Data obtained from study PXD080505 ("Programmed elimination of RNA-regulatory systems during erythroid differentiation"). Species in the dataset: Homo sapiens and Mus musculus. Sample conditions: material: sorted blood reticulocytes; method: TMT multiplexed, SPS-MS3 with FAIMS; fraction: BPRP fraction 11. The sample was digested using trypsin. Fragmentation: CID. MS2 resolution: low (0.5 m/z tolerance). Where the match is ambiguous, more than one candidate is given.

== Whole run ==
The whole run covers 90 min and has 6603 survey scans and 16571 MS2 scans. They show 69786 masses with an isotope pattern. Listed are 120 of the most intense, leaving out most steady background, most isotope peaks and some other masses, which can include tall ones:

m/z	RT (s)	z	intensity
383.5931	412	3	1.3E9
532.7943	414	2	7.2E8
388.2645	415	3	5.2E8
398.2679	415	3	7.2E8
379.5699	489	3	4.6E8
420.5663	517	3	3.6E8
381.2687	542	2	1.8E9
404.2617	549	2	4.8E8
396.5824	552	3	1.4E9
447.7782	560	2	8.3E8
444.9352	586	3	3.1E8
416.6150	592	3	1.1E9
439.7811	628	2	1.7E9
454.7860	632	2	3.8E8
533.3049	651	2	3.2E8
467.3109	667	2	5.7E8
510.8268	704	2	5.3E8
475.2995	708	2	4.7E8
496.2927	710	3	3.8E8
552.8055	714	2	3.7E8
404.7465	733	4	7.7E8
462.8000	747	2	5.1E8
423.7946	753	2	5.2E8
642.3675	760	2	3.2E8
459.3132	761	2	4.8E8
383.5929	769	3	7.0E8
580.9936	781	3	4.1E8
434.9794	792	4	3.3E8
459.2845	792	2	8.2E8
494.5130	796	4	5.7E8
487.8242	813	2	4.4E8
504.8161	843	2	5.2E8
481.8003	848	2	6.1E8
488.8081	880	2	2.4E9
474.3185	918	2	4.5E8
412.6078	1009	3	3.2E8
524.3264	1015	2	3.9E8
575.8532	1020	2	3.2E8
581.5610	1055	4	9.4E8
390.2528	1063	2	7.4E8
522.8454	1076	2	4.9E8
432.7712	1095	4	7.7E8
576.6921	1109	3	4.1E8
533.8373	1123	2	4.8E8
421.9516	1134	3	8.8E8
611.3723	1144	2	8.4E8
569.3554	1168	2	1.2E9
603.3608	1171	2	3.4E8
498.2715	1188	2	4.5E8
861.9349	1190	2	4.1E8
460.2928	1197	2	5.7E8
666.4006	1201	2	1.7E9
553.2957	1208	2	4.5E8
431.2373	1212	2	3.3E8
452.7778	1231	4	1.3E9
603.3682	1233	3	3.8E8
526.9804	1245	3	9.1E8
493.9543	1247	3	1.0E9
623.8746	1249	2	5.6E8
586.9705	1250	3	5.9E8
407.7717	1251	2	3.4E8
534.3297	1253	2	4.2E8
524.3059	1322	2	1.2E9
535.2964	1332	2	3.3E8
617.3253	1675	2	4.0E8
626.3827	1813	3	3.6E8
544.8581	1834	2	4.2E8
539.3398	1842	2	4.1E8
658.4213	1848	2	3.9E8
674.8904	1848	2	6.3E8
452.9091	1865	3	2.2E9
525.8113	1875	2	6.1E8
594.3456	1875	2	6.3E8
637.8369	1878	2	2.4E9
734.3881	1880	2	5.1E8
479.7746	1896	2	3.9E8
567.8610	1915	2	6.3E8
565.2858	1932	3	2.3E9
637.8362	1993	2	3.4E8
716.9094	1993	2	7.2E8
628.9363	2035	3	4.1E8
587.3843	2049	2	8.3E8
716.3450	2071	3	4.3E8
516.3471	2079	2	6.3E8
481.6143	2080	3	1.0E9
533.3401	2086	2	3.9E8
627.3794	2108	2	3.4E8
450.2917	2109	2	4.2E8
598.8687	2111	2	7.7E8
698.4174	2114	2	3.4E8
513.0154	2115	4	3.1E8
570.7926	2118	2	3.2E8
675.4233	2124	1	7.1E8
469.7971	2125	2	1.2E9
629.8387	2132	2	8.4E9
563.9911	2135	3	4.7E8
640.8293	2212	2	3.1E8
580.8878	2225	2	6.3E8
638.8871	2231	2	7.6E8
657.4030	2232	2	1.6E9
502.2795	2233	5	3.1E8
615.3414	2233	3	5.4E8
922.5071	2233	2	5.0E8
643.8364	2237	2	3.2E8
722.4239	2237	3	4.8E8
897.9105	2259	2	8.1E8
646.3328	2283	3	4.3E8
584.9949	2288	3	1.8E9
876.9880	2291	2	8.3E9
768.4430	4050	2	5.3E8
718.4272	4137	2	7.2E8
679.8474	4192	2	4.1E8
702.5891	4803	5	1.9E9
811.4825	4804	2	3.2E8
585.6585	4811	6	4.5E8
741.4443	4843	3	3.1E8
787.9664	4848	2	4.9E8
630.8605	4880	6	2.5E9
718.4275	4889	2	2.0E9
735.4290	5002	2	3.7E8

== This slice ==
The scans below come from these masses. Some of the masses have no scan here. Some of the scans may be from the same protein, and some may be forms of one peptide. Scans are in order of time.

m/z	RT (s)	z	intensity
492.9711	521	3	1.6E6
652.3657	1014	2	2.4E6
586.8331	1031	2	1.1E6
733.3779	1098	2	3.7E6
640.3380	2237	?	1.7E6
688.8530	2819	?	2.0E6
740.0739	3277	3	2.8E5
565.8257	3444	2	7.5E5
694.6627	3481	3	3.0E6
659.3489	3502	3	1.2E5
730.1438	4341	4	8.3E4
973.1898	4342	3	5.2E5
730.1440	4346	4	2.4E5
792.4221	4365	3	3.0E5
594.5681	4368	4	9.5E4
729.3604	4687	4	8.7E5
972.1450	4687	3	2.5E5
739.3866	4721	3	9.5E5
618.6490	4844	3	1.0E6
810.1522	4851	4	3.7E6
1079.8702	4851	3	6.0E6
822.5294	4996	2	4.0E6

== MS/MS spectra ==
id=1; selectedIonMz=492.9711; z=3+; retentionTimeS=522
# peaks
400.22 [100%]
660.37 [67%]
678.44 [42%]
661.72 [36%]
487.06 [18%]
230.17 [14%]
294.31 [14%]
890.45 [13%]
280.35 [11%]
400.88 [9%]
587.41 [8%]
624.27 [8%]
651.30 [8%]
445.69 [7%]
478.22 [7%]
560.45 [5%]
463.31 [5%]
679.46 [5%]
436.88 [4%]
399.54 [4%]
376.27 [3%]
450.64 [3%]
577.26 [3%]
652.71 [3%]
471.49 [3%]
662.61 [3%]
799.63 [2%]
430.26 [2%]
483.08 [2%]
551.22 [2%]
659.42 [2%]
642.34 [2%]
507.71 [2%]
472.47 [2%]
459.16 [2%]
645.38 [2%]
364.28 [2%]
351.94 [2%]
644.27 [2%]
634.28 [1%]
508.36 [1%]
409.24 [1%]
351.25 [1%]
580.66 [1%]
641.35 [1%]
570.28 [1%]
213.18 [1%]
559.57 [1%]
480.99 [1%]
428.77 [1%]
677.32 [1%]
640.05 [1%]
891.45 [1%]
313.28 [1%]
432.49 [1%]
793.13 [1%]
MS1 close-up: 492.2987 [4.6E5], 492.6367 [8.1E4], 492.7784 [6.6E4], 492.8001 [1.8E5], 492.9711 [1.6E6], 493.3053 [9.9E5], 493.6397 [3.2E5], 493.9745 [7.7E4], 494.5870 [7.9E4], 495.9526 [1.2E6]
Match: (+229.16)-K(+229.16)PDTNSK(+229.16)
Conf.: 99%
From: Serine/threonine-protein phosphatase 4 regulatory subunit 1 (Ppp4r1, Q8K2V1)
What each peak is: 376.27 [y1] | 463.31 [y2] | 577.26 [y3] | 678.44 [y4] | 890.45 [y6] | 445.69 [y6++] | 587.41 [b1] | 294.31 [b1++] | 799.63 [b3] | 400.22 [b3++] | 551.22 [b6++] | 280.35 [y3-H2O++] | 436.88 [y6-H2O++] | 487.06 [p-H2O+++] | 679.46 [y4 isotope] | 891.45 [y6 isotope]

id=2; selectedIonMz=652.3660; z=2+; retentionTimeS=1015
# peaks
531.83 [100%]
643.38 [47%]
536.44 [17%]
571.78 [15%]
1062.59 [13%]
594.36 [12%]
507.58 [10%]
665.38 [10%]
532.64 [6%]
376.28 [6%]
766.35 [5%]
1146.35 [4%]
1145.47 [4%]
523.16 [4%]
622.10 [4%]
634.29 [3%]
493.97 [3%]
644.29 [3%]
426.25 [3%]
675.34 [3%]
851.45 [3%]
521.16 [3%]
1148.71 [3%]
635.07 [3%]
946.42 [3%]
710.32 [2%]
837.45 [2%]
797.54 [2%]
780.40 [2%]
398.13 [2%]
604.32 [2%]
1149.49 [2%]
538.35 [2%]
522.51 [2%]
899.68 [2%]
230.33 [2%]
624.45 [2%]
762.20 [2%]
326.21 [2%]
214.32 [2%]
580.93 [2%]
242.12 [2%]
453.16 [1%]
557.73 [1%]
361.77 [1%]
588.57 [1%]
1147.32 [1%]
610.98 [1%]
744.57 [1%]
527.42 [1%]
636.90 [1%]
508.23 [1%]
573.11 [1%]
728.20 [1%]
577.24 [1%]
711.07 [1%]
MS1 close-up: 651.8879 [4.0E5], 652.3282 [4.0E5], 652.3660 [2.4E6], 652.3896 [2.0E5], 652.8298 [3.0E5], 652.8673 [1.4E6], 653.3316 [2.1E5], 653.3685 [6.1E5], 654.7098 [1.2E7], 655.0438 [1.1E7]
Match: QIPQATASMK(+229.16)
Conf.: 99%
From: D-3-phosphoglycerate dehydrogenase (Phgdh, Q61753)
What each peak is: 376.28 [y1] | 594.36 [y3] | 665.38 [y4] | 766.35 [y5] | 837.45 [y6] | 1062.59 [y8] | 531.83 [y8++] | 538.35 [b5] | 710.32 [b7] | 797.54 [b8] | 780.40 [b8-NH3] | 643.38 [p-H2O++]

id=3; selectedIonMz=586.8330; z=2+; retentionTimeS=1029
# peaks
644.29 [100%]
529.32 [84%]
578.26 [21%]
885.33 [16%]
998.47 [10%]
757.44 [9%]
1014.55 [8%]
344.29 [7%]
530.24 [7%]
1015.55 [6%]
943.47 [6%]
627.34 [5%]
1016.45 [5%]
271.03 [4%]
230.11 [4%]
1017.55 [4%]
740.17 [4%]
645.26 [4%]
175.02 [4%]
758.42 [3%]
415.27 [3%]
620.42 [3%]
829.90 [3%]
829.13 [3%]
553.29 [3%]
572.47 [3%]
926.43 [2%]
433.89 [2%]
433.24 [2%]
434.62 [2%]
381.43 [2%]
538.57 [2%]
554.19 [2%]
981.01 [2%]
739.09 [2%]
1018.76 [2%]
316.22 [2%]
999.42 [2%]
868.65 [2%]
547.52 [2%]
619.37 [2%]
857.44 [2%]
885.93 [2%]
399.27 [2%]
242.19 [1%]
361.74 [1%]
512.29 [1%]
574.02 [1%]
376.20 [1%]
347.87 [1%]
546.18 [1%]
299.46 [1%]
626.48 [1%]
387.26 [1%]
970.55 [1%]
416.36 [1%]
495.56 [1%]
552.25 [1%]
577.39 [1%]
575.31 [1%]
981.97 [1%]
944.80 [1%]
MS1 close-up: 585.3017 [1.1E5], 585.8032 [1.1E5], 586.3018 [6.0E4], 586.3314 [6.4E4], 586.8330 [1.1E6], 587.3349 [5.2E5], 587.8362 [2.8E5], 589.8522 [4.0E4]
Match: (+229.16)-NANDLQLR
Conf.: 99%
From: Tyrosine-protein kinase BTK (Btk, P35991)
What each peak is: 175.02 [y1] | 344.29 [b1] | 415.27 [b2] | 757.44 [b5] | 885.33 [b6] | 998.47 [b7] | 271.03 [y2-NH3] | 529.32 [y4 or b3] | 644.29 [y5 or b4] | 999.42 [b7 isotope]

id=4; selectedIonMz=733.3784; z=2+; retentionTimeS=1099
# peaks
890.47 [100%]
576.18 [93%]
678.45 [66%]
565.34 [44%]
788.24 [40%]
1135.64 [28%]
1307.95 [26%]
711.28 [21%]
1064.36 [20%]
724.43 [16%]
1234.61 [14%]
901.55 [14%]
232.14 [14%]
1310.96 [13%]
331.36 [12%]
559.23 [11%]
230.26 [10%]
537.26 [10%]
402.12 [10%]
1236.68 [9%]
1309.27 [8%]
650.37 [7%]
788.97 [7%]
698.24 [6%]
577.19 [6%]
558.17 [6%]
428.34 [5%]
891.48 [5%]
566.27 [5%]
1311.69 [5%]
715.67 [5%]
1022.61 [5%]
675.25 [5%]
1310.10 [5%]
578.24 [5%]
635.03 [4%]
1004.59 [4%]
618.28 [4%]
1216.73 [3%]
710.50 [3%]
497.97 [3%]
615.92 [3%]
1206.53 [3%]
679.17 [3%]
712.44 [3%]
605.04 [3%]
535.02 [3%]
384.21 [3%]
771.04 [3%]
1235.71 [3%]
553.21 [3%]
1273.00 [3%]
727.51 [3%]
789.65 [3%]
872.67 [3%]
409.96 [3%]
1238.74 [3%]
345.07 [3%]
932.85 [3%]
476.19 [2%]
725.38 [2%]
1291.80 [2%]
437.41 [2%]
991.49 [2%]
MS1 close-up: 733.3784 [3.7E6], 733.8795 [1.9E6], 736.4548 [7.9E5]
Match: (+229.16)-TAYLPDNTEGR
Conf.: 99%
From: E3 ubiquitin-protein ligase DTX3L (Dtx3l, Q3UIR3)
What each peak is: 232.14 [y2] | 576.18 [y5] | 788.24 [y7] | 901.55 [y8] | 1064.36 [y9] | 1135.64 [y10] | 331.36 [b1] | 402.12 [b2] | 565.34 [b3] | 678.45 [b4] | 890.47 [b6] | 1004.59 [b7] | 1234.61 [b9] | 1291.80 [b10] | 558.17 [y5-H2O] | 384.21 [b2-H2O] | 1216.73 [b9-H2O] | 537.26 [a3] | 650.37 [a4] | 559.23 [y5-NH3 or y10-H2O++] | 724.43 [p-H2O++] | 566.27 [b3 isotope] | 577.19 [y5 isotope] | 891.48 [b6 isotope] | 1235.71 [b9 isotope]

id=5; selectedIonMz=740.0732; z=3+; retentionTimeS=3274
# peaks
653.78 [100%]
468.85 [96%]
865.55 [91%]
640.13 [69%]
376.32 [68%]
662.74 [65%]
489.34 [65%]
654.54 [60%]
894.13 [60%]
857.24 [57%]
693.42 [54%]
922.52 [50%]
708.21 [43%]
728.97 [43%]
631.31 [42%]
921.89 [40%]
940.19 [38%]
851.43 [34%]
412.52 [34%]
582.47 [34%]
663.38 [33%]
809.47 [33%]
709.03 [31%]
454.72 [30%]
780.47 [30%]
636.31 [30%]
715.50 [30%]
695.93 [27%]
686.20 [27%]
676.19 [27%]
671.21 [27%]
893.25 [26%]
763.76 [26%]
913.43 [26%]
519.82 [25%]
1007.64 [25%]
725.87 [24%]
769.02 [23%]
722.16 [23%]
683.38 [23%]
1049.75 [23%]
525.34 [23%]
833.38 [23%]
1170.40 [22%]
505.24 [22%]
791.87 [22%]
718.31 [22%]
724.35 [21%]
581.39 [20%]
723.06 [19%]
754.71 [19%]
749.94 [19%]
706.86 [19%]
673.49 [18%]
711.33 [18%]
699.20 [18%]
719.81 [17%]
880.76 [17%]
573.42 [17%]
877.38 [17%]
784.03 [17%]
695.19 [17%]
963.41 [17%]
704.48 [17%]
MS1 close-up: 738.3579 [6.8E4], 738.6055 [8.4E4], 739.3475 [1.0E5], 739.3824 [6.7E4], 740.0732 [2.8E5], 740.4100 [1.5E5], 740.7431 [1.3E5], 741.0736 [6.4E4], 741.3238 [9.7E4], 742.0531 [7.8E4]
Match: (+229.16)-ITHQNIINDC(+57.02)SGFIK(+229.16)
Conf.: 99%
From: Long-chain-fatty-acid--CoA ligase 1 (Acsl1, P41216)
What each peak is: 376.32 [y1] | 489.34 [y2] | 636.31 [y3] | 693.42 [y4] | 780.47 [y5] | 581.39 [b3] | 468.85 [b6++] | 1049.75 [b7] | 525.34 [b7++] | 582.47 [b8++] | 640.13 [b9++] | 719.81 [b10++] | 791.87 [b12++] | 865.55 [b13++] | 921.89 [b14++] | 573.42 [b8-H2O++]

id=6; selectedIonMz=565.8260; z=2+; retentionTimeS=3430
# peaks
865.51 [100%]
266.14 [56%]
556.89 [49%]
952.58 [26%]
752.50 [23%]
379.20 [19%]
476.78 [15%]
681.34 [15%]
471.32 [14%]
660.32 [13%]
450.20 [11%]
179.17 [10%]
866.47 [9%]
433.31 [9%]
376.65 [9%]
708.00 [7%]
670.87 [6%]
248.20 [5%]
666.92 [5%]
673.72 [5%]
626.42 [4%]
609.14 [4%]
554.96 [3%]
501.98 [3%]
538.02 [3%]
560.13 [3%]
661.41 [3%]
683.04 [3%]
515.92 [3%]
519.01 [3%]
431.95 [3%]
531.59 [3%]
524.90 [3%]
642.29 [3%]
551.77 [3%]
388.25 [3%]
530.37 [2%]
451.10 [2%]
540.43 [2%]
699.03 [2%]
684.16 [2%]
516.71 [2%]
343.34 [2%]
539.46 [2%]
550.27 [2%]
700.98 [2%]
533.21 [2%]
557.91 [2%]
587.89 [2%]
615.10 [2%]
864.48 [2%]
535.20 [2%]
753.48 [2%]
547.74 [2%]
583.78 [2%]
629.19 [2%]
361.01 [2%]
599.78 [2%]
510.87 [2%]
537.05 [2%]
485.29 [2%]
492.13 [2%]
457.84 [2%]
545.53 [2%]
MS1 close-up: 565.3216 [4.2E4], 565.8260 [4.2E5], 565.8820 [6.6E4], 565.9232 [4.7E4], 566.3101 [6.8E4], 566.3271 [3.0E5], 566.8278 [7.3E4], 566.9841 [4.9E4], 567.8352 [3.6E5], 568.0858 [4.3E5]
Match: (+229.16)-LQPIALSC(+57.02)
Conf.: 99%
From: Peptidyl-prolyl cis-trans isomerase D (Ppid, Q9CR16)
What each peak is: 179.17 [y1] | 266.14 [y2] | 379.20 [y3] | 450.20 [y4] | 660.32 [y6] | 343.34 [b1] | 471.32 [b2] | 681.34 [b4] | 752.50 [b5] | 865.51 [b6] | 952.58 [b7] | 642.29 [y6-H2O] | 550.27 [b3-H2O] | 540.43 [a3] | 556.89 [p-H2O++] | 451.10 [y4 isotope] | 661.41 [y6 isotope] | 753.48 [b5 isotope] | 866.47 [b6 isotope]

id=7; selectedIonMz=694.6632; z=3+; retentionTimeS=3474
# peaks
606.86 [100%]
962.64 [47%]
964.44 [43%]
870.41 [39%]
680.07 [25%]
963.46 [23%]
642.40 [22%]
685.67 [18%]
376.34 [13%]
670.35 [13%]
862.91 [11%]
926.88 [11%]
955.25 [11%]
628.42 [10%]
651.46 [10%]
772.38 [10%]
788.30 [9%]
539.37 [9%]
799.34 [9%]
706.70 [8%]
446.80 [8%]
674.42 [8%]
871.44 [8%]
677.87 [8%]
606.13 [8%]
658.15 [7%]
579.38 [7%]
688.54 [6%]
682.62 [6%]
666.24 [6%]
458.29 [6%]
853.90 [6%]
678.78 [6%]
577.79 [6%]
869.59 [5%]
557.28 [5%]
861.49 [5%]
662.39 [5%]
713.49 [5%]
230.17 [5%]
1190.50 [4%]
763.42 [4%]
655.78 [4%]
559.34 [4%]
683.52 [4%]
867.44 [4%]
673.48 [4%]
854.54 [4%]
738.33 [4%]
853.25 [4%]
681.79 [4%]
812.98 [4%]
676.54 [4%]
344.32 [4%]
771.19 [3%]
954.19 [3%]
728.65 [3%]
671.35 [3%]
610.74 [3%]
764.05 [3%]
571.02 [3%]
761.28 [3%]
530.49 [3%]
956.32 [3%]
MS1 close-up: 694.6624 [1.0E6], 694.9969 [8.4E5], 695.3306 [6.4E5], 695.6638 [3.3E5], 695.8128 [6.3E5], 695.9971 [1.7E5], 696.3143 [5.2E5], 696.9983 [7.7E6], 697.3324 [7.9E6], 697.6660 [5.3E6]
Match: (+229.16)-NNVTPDMMEEMYK(+229.16) plus a sodium ion in place of a proton (+21.982 Da), site not determined
Conf.: 40%
From: Large ribosomal subunit protein uL18 (Rpl5, P47962), if the peptide is right
What each peak is: 376.34 [y1] | 539.37 [y2] | 670.35 [y3] | 799.34 [y4] | 530.49 [y6++] | 1190.50 [y7] | 812.98 [y11++] | 344.32 [b1] | 458.29 [b2] | 557.28 [b3] | 446.80 [b6++] | 577.79 [b8++] | 642.40 [b9++] | 706.70 [b10++] | 772.38 [b11++] | 853.90 [b12++] | 671.35 [y3 isotope]

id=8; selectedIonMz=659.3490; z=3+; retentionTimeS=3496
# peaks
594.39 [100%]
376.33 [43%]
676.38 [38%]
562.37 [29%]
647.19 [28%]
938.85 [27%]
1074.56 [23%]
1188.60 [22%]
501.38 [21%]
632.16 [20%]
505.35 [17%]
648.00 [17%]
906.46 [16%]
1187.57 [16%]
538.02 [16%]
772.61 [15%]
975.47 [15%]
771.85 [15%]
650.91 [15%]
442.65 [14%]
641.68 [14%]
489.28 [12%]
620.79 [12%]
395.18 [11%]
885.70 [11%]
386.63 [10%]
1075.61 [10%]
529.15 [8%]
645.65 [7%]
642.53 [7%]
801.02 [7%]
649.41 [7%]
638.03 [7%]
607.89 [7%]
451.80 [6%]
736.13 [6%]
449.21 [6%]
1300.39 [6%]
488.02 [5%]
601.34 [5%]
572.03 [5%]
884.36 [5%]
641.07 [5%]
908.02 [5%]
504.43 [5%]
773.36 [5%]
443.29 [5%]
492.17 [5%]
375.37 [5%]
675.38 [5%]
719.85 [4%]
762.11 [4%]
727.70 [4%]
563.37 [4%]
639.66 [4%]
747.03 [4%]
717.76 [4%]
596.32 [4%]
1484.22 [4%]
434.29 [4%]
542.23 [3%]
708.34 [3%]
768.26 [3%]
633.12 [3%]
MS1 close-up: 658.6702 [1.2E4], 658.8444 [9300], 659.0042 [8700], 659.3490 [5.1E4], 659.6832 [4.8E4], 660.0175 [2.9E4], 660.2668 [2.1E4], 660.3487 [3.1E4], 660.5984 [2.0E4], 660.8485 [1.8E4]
Match: SGTNC(+57.02)LENVVILNGEK(+229.16)
Conf.: 99%
From: Brefeldin A-inhibited guanine nucleotide-exchange protein 1 (Arfgef1, G3X9K3)
What each peak is: 376.33 [y1] | 505.35 [y2] | 562.37 [y3] | 676.38 [y4] | 395.18 [y5++] | 451.80 [y6++] | 501.38 [y7++] | 607.89 [y9++] | 975.47 [b9] | 1074.56 [b10] | 538.02 [b10++] | 1187.57 [b11] | 594.39 [b11++] | 650.91 [b12++] | 801.02 [b15++] | 492.17 [a5] | 563.37 [y3 isotope] | 1075.61 [b10 isotope]

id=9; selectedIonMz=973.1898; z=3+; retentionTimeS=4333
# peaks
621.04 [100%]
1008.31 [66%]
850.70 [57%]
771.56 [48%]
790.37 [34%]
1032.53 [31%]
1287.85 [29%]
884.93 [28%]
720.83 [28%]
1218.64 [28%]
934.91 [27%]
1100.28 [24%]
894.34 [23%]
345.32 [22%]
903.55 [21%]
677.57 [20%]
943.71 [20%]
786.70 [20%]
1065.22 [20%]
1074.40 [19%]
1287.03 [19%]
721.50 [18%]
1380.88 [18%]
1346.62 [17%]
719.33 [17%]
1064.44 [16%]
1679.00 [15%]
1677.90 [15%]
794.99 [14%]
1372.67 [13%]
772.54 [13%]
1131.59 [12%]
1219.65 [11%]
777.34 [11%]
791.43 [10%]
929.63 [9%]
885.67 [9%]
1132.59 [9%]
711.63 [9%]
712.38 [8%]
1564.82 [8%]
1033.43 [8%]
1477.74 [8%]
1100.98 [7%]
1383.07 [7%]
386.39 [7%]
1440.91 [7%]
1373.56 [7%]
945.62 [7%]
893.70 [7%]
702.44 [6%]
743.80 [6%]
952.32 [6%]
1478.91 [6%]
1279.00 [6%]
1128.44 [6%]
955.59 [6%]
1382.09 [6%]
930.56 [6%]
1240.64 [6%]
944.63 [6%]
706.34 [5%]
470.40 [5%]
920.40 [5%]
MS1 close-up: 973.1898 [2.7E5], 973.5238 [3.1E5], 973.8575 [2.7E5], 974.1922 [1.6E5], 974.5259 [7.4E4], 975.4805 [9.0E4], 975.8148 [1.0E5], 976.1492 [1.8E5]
Match: (+229.16)-ALK(+229.16)PPC(+57.02)DLSMQSVEIAGTTDGIR
Conf.: 99%
From: Long-chain-fatty-acid--CoA ligase 1 (Acsl1, P41216)
What each peak is: 345.32 [y3] | 719.33 [y7] | 790.37 [y8] | 903.55 [y9] | 1032.53 [y10] | 1131.59 [y11] | 1218.64 [y12] | 1346.62 [y13] | 1477.74 [y14] | 1564.82 [y15] | 1677.90 [y16] | 1074.40 [y20++] | 771.56 [b3] | 1240.64 [b7] | 621.04 [b7++] | 677.57 [b8++] | 1440.91 [b9] | 720.83 [b9++] | 786.70 [b10++] | 850.70 [b11++] | 894.34 [b12++] | 943.71 [b13++] | 1008.31 [b14++] | 1064.44 [b15++] | 1100.28 [b16++] | 1287.03 [b20++] | 1372.67 [b22++] | 702.44 [y7-NH3] | 884.93 [b12-H2O++] | 772.54 [b3 isotope] | 791.43 [y8 isotope] | 1033.43 [y10 isotope] | 1132.59 [y11 isotope] | 1219.65 [y12 isotope] | 1478.91 [y14 isotope] | 1679.00 [y16 isotope]

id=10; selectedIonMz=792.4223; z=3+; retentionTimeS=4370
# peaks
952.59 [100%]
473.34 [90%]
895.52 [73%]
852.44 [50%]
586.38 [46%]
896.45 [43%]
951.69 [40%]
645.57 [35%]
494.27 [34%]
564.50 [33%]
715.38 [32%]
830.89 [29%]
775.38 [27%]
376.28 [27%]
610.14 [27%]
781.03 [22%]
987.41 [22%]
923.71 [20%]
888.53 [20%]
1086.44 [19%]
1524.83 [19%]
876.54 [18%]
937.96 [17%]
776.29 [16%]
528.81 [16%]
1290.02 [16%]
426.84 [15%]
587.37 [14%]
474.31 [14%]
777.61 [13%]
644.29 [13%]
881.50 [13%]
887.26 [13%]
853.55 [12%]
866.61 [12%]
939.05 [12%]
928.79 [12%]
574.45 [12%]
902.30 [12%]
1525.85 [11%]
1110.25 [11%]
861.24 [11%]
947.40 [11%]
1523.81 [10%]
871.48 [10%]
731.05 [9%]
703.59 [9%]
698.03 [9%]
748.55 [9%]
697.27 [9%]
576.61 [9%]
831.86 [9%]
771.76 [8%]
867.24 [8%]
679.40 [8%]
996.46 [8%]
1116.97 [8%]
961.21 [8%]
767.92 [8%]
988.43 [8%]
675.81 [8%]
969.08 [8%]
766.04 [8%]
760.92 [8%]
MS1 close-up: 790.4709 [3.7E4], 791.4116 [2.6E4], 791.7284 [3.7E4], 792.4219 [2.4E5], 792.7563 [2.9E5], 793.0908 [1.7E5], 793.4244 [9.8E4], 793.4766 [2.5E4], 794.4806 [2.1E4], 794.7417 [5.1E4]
Match: (+229.16)-IEGDMIVC(+57.02)AAYAHELPK(+229.16)
Conf.: 99%
From: Large ribosomal subunit protein uL18 (Rpl5, P47962)
What each peak is: 376.28 [y1] | 473.34 [y2] | 586.38 [y3] | 715.38 [y4] | 852.44 [y5] | 426.84 [y5++] | 1086.44 [y7] | 866.61 [y13++] | 952.59 [y15++] | 644.29 [b4] | 775.38 [b5] | 888.53 [b6] | 987.41 [b7] | 494.27 [b7++] | 574.45 [b8++] | 610.14 [b9++] | 645.57 [b10++] | 1523.81 [b12] | 830.89 [b13++] | 895.52 [b14++] | 923.71 [y6 or y14++] | 474.31 [y2 isotope] | 587.37 [y3 isotope] | 776.29 [b5 isotope] | 853.55 [y5 isotope] | 988.43 [b7 isotope]

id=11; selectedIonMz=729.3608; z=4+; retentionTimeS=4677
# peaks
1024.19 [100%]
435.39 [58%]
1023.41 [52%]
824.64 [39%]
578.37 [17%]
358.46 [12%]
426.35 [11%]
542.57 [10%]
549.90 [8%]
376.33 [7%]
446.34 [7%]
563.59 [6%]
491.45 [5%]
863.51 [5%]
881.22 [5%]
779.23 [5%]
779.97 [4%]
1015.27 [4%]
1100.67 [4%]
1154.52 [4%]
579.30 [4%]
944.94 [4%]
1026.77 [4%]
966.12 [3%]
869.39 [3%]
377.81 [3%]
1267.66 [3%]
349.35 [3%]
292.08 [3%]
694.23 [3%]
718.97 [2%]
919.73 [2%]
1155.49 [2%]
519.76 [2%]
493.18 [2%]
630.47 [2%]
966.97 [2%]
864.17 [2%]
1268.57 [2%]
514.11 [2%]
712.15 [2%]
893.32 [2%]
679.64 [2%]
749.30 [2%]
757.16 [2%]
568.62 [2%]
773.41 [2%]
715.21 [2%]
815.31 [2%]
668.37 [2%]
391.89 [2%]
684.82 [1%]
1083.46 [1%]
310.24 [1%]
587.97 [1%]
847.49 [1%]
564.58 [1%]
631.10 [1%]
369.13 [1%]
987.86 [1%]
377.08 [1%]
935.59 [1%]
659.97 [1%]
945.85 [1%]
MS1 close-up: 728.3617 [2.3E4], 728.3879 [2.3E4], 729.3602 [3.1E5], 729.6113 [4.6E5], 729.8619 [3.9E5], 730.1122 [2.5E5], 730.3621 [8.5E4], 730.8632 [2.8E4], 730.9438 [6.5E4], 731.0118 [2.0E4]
Match: (+229.16)-GYIWNYGAIPQTWEDPGHSDK(+229.16) and a sodium ion in place of a proton (+21.982 Da), position not fixed by the fragments
Conf.: 90%
From: Inorganic pyrophosphatase (Ppa1, Q9D819)
What each peak is: 376.33 [y1] | 491.45 [y2] | 578.37 [y3] | 869.39 [y6] | 435.39 [y6++] | 824.64 [y12++] | 549.90 [y12+++] | 881.22 [y13++] | 944.94 [y15++] | 863.51 [b5] | 542.57 [b7++] | 1154.52 [b8] | 1267.66 [b9] | 966.12 [b14++] | 1023.41 [b15++] | 1100.67 [b17++] | 426.35 [y6-H2O++] | 358.46 [y4++ or y1-H2O] | 579.30 [y3 isotope] | 1155.49 [b8 isotope] | 1268.57 [b9 isotope]

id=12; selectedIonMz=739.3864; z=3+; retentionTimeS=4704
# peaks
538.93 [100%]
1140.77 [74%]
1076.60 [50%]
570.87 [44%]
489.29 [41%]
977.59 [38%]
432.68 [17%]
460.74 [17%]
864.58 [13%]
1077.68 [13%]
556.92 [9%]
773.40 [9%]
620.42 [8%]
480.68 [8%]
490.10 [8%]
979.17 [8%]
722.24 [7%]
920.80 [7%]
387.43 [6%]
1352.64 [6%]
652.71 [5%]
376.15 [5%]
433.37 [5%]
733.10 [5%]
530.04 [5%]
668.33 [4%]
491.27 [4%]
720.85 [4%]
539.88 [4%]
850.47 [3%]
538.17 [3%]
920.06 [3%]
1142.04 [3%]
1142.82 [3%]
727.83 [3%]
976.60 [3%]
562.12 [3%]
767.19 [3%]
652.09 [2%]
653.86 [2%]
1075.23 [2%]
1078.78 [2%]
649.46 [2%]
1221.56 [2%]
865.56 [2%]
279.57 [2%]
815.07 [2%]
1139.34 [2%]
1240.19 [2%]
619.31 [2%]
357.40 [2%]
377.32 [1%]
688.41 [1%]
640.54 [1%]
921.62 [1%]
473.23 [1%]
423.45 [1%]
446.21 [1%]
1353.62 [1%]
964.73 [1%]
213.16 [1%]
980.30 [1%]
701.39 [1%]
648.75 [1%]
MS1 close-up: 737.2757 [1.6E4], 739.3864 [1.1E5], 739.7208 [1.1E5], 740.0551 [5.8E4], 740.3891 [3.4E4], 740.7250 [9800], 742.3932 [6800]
Match: (+229.16)-FGGPANFGYPDPDYLK(+229.16)
Conf.: 99%
From: E3 ubiquitin-protein ligase DTX3L (Dtx3l, Q3UIR3)
What each peak is: 376.15 [y1] | 432.68 [y5++] | 1076.60 [y7] | 538.93 [y7++] | 620.42 [y8++] | 722.24 [y10++] | 773.40 [b6] | 460.74 [b7++] | 977.59 [b8] | 1140.77 [b9] | 570.87 [b9++] | 1352.64 [b11] | 489.29 [y2 or b8++] | 864.58 [y5 or b14++] | 1077.68 [y7 isotope] | 1353.62 [b11 isotope]

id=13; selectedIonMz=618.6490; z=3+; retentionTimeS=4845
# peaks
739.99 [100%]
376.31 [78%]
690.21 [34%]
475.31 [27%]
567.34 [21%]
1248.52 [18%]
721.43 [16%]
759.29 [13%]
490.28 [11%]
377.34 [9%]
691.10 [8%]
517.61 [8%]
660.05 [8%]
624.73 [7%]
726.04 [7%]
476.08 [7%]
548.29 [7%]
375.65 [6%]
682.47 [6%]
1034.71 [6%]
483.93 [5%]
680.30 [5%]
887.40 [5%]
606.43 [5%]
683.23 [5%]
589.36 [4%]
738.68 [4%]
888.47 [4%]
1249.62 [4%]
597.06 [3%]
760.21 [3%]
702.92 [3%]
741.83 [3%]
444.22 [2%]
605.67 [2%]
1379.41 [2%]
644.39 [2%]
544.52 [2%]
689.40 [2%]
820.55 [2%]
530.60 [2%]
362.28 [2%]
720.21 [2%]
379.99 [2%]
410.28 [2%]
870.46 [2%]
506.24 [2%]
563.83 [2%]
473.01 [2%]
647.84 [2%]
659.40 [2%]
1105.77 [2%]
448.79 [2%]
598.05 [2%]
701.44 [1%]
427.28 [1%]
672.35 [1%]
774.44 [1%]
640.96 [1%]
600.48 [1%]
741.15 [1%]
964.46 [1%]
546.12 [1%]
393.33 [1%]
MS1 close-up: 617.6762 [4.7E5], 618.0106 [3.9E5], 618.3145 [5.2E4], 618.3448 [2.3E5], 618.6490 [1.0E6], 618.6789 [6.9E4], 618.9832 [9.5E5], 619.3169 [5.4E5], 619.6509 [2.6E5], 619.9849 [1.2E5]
Match: C(+57.02)GEEIAVQFVDMVK(+229.16)
Conf.: 99%
From: D-3-phosphoglycerate dehydrogenase (Phgdh, Q61753)
What each peak is: 376.31 [y1] | 475.31 [y2] | 606.43 [y3] | 721.43 [y4] | 820.55 [y5] | 548.29 [y7++] | 759.29 [b7] | 887.40 [b8] | 444.22 [b8++] | 517.61 [b9++] | 567.34 [b10++] | 1248.52 [b11] | 739.99 [b13++] | 690.21 [b12++ or y10++] | 377.34 [y1 isotope] | 760.21 [b7 isotope] | 1249.62 [b11 isotope]

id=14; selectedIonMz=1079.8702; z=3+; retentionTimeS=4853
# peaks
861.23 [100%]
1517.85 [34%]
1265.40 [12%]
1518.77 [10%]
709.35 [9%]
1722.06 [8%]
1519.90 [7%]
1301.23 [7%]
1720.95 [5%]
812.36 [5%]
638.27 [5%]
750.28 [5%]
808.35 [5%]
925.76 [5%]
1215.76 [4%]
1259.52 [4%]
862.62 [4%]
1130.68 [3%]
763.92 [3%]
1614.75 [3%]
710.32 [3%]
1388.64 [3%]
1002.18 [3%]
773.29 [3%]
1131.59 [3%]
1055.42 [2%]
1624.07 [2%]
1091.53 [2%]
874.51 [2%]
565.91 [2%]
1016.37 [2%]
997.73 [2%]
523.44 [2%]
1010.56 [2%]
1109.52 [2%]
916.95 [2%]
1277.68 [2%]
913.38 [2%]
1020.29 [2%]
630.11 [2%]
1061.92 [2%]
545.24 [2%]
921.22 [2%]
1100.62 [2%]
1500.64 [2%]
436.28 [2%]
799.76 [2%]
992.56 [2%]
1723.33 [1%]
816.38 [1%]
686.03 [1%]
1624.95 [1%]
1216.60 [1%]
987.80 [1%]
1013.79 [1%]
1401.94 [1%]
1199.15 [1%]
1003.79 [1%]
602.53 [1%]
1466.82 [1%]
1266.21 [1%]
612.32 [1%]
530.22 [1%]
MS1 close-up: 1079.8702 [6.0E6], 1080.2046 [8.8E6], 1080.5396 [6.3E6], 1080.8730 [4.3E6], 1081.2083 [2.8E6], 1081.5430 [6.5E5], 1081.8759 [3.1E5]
Match: (+229.16)-GGGGSGGGGTQGAEEEPPPPLQAVLVADSFNR
Conf.: 99%
From: Translation initiation factor eIF2B subunit epsilon (Eif2b5, Q8CHW4)
What each peak is: 523.44 [y4] | 638.27 [y5] | 709.35 [y6] | 808.35 [y7] | 1091.53 [y10] | 763.92 [y14++] | 1624.07 [y15] | 812.36 [y15++] | 1720.95 [y16] | 861.23 [y16++] | 925.76 [y17++] | 773.29 [b9] | 874.51 [b10] | 1130.68 [b13] | 1259.52 [b14] | 1388.64 [b15] | 1517.85 [b16] | 1614.75 [b17] | 1215.76 [b25++] | 1265.40 [b26++] | 750.28 [b16-H2O++] | 710.32 [y6 isotope] | 1131.59 [b13 isotope] | 1518.77 [b16 isotope] | 1624.95 [y15 isotope]

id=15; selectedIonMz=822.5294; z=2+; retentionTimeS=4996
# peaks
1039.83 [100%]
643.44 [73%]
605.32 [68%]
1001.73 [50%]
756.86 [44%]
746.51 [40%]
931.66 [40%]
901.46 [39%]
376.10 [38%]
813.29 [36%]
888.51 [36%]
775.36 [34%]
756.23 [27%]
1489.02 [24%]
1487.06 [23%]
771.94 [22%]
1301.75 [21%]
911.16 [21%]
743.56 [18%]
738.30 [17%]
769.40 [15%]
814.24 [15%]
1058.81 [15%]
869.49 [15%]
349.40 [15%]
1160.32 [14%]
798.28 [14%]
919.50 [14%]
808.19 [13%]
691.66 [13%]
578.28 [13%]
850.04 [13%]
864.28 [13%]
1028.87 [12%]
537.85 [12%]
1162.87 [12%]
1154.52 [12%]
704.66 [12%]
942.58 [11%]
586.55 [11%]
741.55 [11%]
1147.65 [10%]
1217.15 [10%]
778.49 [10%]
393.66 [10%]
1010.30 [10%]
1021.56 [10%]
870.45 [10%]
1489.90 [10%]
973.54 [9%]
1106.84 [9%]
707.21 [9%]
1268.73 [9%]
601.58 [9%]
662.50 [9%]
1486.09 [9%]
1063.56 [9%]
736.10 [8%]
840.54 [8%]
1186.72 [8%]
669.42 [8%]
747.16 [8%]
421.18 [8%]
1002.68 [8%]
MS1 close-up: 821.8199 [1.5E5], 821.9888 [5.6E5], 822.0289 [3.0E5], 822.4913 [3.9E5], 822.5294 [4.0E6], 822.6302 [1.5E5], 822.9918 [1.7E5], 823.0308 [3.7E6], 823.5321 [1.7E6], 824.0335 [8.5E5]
Match: (+229.16)-LFDGLILGPLK(+229.16)
Conf.: 99%
From: Interferon regulatory factor 3 (Irf3, P70671)
What each peak is: 376.10 [y1] | 586.55 [y3] | 643.44 [y4] | 869.49 [y6] | 1039.83 [y8] | 1154.52 [y9] | 1301.75 [y10] | 605.32 [b3] | 662.50 [b4] | 775.36 [b5] | 888.51 [b6] | 1001.73 [b7] | 1058.81 [b8] | 1268.73 [b10] | 813.29 [p-H2O++] | 1002.68 [b7 isotope]

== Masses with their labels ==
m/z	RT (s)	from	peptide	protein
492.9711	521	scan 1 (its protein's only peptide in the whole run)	(+229.16)-K(+229.16)PDTNSK(+229.16)	Ppp4r1 (rests on one peptide)
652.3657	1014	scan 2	QIPQATASMK(+229.16)	Phgdh
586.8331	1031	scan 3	(+229.16)-NANDLQLR	Btk
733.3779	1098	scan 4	(+229.16)-TAYLPDNTEGR	Dtx3l
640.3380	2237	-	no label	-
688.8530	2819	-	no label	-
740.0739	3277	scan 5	(+229.16)-ITHQNIINDC(+57.02)SGFIK(+229.16)	Acsl1
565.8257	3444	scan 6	(+229.16)-LQPIALSC(+57.02)	Ppid
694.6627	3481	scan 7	(+229.16)-NNVTPDMMEEMYK(+229.16) + a sodium ion in place of a proton (+21.982 Da) (site open) (only a guess)	Rpl5, if the peptide is right
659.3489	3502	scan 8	SGTNC(+57.02)LENVVILNGEK(+229.16)	Arfgef1
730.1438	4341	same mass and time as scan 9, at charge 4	(+229.16)-ALK(+229.16)PPC(+57.02)DLSMQSVEIAGTTDGIR	Acsl1
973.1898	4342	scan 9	(+229.16)-ALK(+229.16)PPC(+57.02)DLSMQSVEIAGTTDGIR	Acsl1
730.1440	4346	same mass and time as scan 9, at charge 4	(+229.16)-ALK(+229.16)PPC(+57.02)DLSMQSVEIAGTTDGIR	Acsl1
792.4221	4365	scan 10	(+229.16)-IEGDMIVC(+57.02)AAYAHELPK(+229.16)	Rpl5
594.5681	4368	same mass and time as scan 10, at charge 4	(+229.16)-IEGDMIVC(+57.02)AAYAHELPK(+229.16)	Rpl5
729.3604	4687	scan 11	(+229.16)-GYIWNYGAIPQTWEDPGHSDK(+229.16) plus a sodium ion in place of a proton (+21.982 Da), site not determined	Ppa1
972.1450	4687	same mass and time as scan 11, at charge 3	(+229.16)-GYIWNYGAIPQTWEDPGHSDK(+229.16) + a sodium ion in place of a proton (+21.982 Da) (site open)	Ppa1
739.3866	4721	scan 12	(+229.16)-FGGPANFGYPDPDYLK(+229.16)	Dtx3l
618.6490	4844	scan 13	C(+57.02)GEEIAVQFVDMVK(+229.16)	Phgdh
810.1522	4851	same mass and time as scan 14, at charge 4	(+229.16)-GGGGSGGGGTQGAEEEPPPPLQAVLVADSFNR	Eif2b5
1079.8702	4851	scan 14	(+229.16)-GGGGSGGGGTQGAEEEPPPPLQAVLVADSFNR	Eif2b5
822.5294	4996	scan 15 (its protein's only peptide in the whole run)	(+229.16)-LFDGLILGPLK(+229.16)	Irf3 (rests on one peptide)

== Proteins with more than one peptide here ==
- Scans 2 and 13: 2 peptides of D-3-phosphoglycerate dehydrogenase (Phgdh, Q61753). These scans cover residues 120-129 and 295-308 of its 533 residues.
- Scans 4 and 12: 2 peptides of E3 ubiquitin-protein ligase DTX3L (Dtx3l, Q3UIR3). These scans cover residues 669-679 and 721-736 of its 748 residues.
- Scans 5 and 9: 2 peptides of Long-chain-fatty-acid--CoA ligase 1 (Acsl1, P41216). These scans cover residues 50-72 and 289-303 of its 699 residues.